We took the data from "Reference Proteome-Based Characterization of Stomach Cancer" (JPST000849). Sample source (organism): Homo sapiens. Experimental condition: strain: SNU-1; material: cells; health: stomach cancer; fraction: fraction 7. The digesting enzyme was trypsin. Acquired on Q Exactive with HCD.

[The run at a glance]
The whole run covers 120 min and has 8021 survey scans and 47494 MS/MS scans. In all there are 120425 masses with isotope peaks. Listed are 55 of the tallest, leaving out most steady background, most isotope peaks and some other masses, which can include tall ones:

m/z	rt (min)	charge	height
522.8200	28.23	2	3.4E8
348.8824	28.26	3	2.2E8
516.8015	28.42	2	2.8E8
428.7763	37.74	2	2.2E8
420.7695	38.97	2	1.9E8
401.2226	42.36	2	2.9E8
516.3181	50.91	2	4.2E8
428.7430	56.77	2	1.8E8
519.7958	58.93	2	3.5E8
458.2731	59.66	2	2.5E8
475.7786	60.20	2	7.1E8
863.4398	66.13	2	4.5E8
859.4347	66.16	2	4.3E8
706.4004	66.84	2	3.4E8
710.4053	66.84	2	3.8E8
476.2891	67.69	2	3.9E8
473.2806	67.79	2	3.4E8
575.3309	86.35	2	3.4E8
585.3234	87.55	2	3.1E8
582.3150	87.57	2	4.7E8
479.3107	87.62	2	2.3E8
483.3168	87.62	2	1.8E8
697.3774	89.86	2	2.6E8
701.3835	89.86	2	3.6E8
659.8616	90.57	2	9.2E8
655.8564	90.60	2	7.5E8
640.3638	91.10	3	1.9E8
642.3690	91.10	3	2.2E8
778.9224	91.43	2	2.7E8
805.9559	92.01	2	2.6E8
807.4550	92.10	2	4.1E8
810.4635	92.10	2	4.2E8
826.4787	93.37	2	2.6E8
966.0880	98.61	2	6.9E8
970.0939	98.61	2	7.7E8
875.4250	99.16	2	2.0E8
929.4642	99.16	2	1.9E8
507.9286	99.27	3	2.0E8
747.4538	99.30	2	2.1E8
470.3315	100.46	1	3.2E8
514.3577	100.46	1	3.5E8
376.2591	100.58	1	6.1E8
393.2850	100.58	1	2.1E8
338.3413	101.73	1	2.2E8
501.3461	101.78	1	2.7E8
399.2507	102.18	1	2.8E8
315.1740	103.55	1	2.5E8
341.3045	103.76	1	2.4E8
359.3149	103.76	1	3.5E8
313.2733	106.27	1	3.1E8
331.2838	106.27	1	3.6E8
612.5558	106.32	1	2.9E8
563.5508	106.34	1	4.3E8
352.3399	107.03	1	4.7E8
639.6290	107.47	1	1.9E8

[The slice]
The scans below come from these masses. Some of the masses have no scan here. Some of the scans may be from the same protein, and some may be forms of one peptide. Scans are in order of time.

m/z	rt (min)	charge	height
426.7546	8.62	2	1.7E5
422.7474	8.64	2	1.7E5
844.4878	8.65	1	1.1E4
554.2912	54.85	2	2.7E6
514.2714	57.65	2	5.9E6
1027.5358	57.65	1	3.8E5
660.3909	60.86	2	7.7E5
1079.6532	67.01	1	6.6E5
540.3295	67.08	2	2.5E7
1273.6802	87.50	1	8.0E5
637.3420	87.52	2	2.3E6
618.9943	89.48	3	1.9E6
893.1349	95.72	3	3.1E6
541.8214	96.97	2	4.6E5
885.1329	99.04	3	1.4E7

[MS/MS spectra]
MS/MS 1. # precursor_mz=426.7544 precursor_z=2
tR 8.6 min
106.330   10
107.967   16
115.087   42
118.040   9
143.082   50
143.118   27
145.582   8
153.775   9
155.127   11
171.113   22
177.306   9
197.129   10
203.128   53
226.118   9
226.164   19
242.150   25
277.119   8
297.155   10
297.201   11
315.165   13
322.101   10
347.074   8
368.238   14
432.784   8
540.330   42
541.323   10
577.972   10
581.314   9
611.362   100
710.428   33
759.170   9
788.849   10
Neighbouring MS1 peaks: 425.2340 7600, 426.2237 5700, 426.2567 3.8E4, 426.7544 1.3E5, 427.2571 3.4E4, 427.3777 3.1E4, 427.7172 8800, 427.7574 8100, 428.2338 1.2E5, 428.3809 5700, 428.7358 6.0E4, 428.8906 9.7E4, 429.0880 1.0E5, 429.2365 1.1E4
Candidate peptides:
#1 AAVAATAAAK[Label:13C(6)15N(2)] (prob. 0.99)
Source protein: Very-long-chain (3R)-3-hydroxyacyl-CoA dehydratase 2 (HACD2, Q6Y1H2)
Assignments:
- 611.362: y7
- 143.082: b2
- 115.087: a2
- 710.428: y8
- 143.118: internal AV-CO
- 242.150: b3
- 171.113: internal AV
- 226.164: y2
- 368.238: y4
- 315.165: internal AATA
- 297.201: y3
- 155.127: y1

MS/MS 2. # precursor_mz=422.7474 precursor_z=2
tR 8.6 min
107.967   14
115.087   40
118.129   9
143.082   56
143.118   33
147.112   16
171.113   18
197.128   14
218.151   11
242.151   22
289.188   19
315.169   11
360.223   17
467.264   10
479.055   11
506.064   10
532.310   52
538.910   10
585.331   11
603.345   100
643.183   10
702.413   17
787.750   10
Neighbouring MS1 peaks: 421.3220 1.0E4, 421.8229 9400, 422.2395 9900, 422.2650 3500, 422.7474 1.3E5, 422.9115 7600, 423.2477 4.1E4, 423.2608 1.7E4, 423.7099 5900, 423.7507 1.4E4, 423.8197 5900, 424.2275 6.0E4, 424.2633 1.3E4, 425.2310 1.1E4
Relative to scan 1, the neutral mass is about 8.01 Da lighter. Shared peaks include that scan's b2 and b3. Shifted by that mass: that scan's y1 to 147.112, y2 to 218.151, y3 to 289.188, y4 to 360.223, y7 to 603.345.
Candidate peptides:
#1 AAVAATAAAK (prob. 0.99)
Source protein: Very-long-chain (3R)-3-hydroxyacyl-CoA dehydratase 2 (HACD2, Q6Y1H2)
Assignments:
- 603.345: y7
- 143.082: b2
- 532.310: y6
- 115.087: a2
- 143.118: internal AV-CO
- 242.151: b3
- 289.188: y3
- 171.113: internal AV
- 702.413: y8
- 360.223: y4
- 147.112: y1
- 218.151: y2
- 315.169: internal AATA
- 585.331: y7-H2O
- 467.264: b6-H2O

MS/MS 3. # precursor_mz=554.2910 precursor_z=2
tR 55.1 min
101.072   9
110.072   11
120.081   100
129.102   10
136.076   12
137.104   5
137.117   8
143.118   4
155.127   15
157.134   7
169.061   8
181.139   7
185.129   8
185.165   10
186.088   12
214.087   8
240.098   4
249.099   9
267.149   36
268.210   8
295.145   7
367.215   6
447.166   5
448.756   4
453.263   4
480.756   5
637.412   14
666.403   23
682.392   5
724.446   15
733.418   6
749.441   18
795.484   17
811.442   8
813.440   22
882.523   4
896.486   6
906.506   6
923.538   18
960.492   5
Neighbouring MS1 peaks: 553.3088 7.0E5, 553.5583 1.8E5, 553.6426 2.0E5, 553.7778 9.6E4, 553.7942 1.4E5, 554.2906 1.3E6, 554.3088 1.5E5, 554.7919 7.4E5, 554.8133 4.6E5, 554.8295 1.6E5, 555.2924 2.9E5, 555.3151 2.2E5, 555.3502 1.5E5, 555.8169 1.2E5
Candidate peptides:
#1 FFM[Oxidation]GNQVLK[Label:13C(6)15N(2)] (prob. 0.99)
Source protein: X-ray repair cross-complementing protein 5 (XRCC5, P13010)
Assignments:
- 120.081: F immonium
- 267.149: a2
- 666.403: y6
- 813.440: y7
- 749.441: y7-CH4SO
- 155.127: y1
- 101.072: Q immonium
- 268.210: y2
- 137.117: y1-H2O
- 295.145: b2
- 480.756: y8++
- 960.492: y8
- 447.166: internal M[Oxidation]GNQ
- 448.756: y8-CH4SO++

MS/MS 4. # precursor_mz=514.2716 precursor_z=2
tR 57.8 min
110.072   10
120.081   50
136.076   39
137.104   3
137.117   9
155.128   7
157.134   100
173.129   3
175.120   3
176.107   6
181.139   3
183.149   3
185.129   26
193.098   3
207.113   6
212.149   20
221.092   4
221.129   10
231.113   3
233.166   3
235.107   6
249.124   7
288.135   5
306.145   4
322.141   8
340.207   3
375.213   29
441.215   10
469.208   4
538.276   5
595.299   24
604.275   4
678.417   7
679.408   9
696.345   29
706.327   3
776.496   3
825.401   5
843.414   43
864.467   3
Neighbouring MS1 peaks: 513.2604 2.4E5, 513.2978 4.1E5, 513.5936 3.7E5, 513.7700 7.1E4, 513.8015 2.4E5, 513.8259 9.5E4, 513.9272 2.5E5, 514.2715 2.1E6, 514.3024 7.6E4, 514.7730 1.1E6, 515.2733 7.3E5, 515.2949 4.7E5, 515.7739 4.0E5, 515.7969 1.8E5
Candidate peptides:
#1 AIFTGYYGK[Label:13C(6)15N(2)] (prob. 0.99)
Source protein: 2',3'-cyclic-nucleotide 3'-phosphodiesterase (CNP, P09543)
Assignments:
- 157.134: a2
- 120.081: F immonium
- 843.414: y7
- 136.076: Y immonium
- 375.213: y3
- 696.345: y6
- 185.129: b2
- 595.299: y5
- 212.149: y2
- 221.129: internal FT-CO
- 137.117: y1-H2O
- 322.141: internal TGY
- 155.128: y1
- 249.124: internal FT
- 825.401: y7-H2O
- 538.276: y4
- 288.135: internal FTG-H2O
- 221.092: internal GY
- 306.145: internal FTG
- 469.208: internal FTGY
- 193.098: internal GY-CO
- 231.113: internal FT-H2O

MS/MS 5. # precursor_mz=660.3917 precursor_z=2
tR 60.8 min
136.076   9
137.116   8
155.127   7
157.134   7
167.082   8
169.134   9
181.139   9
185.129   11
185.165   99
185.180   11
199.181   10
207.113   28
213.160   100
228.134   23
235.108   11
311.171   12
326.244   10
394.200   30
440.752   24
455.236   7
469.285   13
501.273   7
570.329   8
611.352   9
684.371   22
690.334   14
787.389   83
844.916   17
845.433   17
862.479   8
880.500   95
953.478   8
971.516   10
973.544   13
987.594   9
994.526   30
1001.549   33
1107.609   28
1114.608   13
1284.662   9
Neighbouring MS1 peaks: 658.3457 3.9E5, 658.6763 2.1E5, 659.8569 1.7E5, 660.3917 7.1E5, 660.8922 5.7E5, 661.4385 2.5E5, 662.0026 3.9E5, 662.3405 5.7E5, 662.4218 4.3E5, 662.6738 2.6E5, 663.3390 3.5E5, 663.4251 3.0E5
Candidate peptides:
#1 VILNPVNTNLSK[Label:13C(6)15N(2)] (prob. 0.99)
Source protein: Kinesin-like protein KIF13B (KIF13B, Q9NQT8)
Assignments:
- 213.160: b2
- 185.165: a2
- 880.500: y8
- 994.526: y9
- 1107.609: y10
- 440.752: y8++
- 228.134: internal LN
- 684.371: y6
- 469.285: y4
- 311.171: internal NPV
- 326.244: b3
- 862.479: y8-H2O
- 137.116: y1-H2O
- 570.329: y5
- 155.127: y1

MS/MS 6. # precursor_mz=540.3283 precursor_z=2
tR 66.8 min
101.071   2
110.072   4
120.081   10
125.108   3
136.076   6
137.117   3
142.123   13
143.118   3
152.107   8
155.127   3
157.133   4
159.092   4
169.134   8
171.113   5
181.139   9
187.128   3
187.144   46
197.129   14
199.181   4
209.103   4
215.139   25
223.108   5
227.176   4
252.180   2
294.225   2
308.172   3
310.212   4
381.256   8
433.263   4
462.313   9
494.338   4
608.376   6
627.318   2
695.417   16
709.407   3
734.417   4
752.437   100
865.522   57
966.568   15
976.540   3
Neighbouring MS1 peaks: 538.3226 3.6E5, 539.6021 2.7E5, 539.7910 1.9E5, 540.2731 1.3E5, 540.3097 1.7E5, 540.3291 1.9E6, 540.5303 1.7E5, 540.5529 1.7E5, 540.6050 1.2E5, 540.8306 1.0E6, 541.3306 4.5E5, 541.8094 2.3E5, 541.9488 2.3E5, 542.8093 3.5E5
Candidate peptides:
#1 LTIGSNLSIR[Label:13C(6)] (prob. 0.99)
Source protein: X-ray repair cross-complementing protein 5 (XRCC5, P13010)
Assignments:
- 752.437: y7
- 865.522: y8
- 187.144: a2
- 215.139: b2
- 695.417: y6
- 966.568: y9
- 197.129: b2-H2O
- 181.139: y1
- 381.256: y3
- 171.113: internal IG
- 433.263: y8++
- 310.212: b3-H2O
- 494.338: y4
- 143.118: internal IG-CO
- 294.225: y2

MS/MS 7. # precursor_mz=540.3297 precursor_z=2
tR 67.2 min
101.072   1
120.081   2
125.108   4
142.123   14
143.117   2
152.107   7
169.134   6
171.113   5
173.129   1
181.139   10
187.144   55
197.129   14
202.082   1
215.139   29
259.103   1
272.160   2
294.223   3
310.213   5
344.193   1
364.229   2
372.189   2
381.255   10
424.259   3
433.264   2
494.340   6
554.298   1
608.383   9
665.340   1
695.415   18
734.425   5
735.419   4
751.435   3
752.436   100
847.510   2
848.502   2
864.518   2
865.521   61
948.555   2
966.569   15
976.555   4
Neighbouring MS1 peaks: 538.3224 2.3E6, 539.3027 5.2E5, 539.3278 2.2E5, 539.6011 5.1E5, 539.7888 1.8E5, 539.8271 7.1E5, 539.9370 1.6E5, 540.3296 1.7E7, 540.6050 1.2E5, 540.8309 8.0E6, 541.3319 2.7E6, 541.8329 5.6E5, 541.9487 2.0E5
Same precursor as scan 6 and at about the same time. Recurring here: scan 6's y2, y3, y4, y6, y7, y8, y8++ and y9.
Candidate peptides:
#1 LTIGSNLSIR[Label:13C(6)] (prob. 0.99)
Source protein: X-ray repair cross-complementing protein 5 (XRCC5, P13010)
Assignments:
- 752.436: y7
- 865.521: y8
- 187.144: a2
- 215.139: b2
- 695.415: y6
- 966.569: y9
- 197.129: b2-H2O
- 181.139: y1
- 381.255: y3
- 608.383: y5
- 494.340: y4
- 171.113: internal IG
- 310.213: b3-H2O
- 734.425: y7-H2O
- 424.259: y8-H2O++
- 294.223: y2
- 433.264: y8++
- 847.510: y8-H2O
- 372.189: internal IGSN
- 143.117: internal IG-CO
- 948.555: y9-H2O
- 272.160: internal TIG
- 364.229: y3-NH3
- 259.103: internal GSN
- 202.082: internal SN

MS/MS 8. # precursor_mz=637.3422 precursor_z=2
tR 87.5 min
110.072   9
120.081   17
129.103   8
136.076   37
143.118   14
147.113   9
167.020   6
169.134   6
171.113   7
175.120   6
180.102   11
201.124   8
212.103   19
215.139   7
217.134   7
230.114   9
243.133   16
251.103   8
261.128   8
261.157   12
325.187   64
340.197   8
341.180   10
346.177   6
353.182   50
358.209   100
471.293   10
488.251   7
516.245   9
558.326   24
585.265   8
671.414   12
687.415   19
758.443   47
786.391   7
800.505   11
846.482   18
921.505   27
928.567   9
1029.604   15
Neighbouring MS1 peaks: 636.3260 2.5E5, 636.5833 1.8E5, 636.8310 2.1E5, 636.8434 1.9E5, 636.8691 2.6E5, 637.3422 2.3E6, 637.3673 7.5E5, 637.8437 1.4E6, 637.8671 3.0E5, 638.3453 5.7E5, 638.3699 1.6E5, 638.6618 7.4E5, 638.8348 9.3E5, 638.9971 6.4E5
Candidate peptides:
#1 [Gln->pyro-Glu]-QAGLYSISLPNK (prob. 0.99)
Source protein: Very-long-chain (3R)-3-hydroxyacyl-CoA dehydratase 2 (HACD2, Q6Y1H2)
Assignments:
- 358.209: y3
- 325.187: a4
- 353.182: b4
- 758.443: y7
- 136.076: Y immonium
- 921.505: y8
- 558.326: y5
- 212.103: a3
- 143.118: internal GL-CO
- 261.157: y2
- 671.414: y6
- 471.293: y4
- 341.180: y3-NH3
- 147.113: y1
- 516.245: b5
- 129.103: y1-H2O
- 340.197: y3-H2O
- 201.124: internal SI
- 251.103: internal YS
- 585.265: b6-H2O
- 488.251: a5
- 171.113: internal GL

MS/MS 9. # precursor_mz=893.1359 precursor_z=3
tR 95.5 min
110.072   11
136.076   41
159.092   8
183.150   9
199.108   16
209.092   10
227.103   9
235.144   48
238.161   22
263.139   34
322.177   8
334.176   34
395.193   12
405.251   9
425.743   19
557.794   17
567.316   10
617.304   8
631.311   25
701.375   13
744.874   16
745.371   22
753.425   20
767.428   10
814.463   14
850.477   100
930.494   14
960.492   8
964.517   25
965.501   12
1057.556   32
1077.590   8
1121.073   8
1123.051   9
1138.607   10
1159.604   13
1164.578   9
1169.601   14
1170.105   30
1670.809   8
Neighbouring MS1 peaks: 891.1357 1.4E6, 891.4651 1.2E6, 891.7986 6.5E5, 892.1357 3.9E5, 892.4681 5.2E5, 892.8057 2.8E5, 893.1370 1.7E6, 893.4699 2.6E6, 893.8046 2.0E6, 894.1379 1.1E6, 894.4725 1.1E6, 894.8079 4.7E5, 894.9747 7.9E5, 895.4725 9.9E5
Candidate peptides:
#1 EPLPPIQQHIWNM[Oxidation]LNPPAEVTTK[Label:13C(6)15N(2)] (prob. 0.90)
Source protein: X-ray repair cross-complementing protein 5 (XRCC5, P13010)
Assignments:
- 850.477: y8
- 1170.105: y20++ iso1
- 964.517: y9
- 238.161: y2-H2O
- 753.425: y7
- 425.743: y8++
- 199.108: a2
- 1169.601: y20++
- 701.375: internal PPIQQH
- 395.193: internal PPAE
- 110.072: H immonium
- 209.092: b2-H2O
- 567.316: y5-H2O
- 405.251: internal PLPP
- 227.103: b2
- 322.177: b3-H2O
- 1121.073: y19++
- 1077.590: y10
- 159.092: W immonium

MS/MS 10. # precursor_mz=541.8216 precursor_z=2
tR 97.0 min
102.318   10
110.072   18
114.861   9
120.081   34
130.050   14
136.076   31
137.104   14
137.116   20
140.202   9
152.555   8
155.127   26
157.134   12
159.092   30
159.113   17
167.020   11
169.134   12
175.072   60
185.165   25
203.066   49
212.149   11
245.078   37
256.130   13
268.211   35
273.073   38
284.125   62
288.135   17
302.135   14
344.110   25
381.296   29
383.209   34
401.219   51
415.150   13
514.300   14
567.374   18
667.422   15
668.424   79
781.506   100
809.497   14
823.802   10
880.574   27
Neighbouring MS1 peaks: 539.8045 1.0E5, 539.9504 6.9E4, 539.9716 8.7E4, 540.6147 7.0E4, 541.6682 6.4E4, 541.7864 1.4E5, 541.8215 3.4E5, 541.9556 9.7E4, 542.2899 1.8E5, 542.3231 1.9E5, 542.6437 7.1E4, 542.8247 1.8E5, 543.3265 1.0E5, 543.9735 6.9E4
Candidate peptides:
#1 DSVLTWLLK[Label:13C(6)15N(2)] (prob. 0.99)
Source protein: Kinesin-like protein KIF13B (KIF13B, Q9NQT8) (or a close relative)
Assignments:
- 781.506: y6
- 668.424: y5
- 284.125: b3-H2O
- 175.072: a2
- 401.219: internal LTW
- 203.066: b2
- 268.211: y2
- 383.209: internal LTW-H2O
- 159.092: W immonium
- 381.296: y3
- 880.574: y7
- 155.127: y1
- 137.116: y1-H2O
- 567.374: y4
- 288.135: internal TW
- 302.135: b3
- 514.300: internal LTWL

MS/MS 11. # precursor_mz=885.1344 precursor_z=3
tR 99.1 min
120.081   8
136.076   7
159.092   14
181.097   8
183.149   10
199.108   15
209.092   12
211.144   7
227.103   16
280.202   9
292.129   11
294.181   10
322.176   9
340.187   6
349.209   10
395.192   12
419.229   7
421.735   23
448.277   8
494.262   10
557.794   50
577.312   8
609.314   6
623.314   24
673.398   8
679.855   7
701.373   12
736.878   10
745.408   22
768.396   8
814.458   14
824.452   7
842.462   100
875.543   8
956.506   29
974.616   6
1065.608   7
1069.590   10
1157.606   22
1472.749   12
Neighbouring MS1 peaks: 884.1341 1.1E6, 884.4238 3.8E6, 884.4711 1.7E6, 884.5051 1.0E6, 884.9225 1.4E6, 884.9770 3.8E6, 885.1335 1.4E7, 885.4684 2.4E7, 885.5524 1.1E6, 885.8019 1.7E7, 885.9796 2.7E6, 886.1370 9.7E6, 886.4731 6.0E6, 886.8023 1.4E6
Candidate peptides:
#1 EPLPPIQQHIWNMLNPPAEVTTK (prob. 0.90)
Source protein: X-ray repair cross-complementing protein 5 (XRCC5, P13010)
Assignments:
- 842.462: y8
- 956.506: y9
- 421.735: y8++
- 1157.606: y20++
- 745.408: y7
- 227.103: b2
- 199.108: a2
- 159.092: W immonium
- 701.373: internal PPIQQH
- 209.092: b2-H2O
- 395.192: internal PPAE
- 494.262: internal PPAEV
- 349.209: y3
- 183.149: internal PL-CO
- 1069.590: y10
- 322.176: b3-H2O
- 448.277: y4
- 211.144: internal PL
- 824.452: y8-H2O
- 419.229: b4-H2O
- 340.187: b3

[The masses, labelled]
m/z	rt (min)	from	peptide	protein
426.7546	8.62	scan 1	AAVAATAAAK[Label:13C(6)15N(2)]	HACD2
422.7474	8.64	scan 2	AAVAATAAAK	HACD2
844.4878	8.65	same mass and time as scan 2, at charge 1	AAVAATAAAK	HACD2
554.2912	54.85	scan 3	FFM[Oxidation]GNQVLK[Label:13C(6)15N(2)]	XRCC5
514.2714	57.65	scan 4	AIFTGYYGK[Label:13C(6)15N(2)]	CNP
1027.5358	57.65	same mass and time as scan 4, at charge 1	AIFTGYYGK[Label:13C(6)15N(2)]	CNP
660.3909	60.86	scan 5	VILNPVNTNLSK[Label:13C(6)15N(2)]	KIF13B
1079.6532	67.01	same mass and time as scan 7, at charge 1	LTIGSNLSIR[Label:13C(6)]	XRCC5
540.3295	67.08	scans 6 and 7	LTIGSNLSIR[Label:13C(6)]	XRCC5
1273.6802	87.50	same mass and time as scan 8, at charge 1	[Gln->pyro-Glu]-QAGLYSISLPNK	HACD2
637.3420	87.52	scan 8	[Gln->pyro-Glu]-QAGLYSISLPNK	HACD2
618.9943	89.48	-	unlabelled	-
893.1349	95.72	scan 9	EPLPPIQQHIWNM[Oxidation]LNPPAEVTTK[Label:13C(6)15N(2)]	XRCC5
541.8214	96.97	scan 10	DSVLTWLLK[Label:13C(6)15N(2)]	KIF13B (or a close relative)
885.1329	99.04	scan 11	EPLPPIQQHIWNMLNPPAEVTTK	XRCC5

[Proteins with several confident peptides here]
- Scans 1, 2 and 8: 2 peptides of Very-long-chain (3R)-3-hydroxyacyl-CoA dehydratase 2 (HACD2, Q6Y1H2). These scans cover residues 2-11 and 196-207 of its 254 residues.
- Scans 3, 6, 7, 9 and 11: 3 peptides of X-ray repair cross-complementing protein 5 (XRCC5, P13010). These scans cover residues 251-260, 355-363 and 503-525 of its 732 residues.
- Scans 5 and 10: 2 peptides of Kinesin-like protein KIF13B (KIF13B, Q9NQT8). These scans cover residues 35-46 and 307-315 of its 1826 residues. 1 of the peptides could also come from a close relative.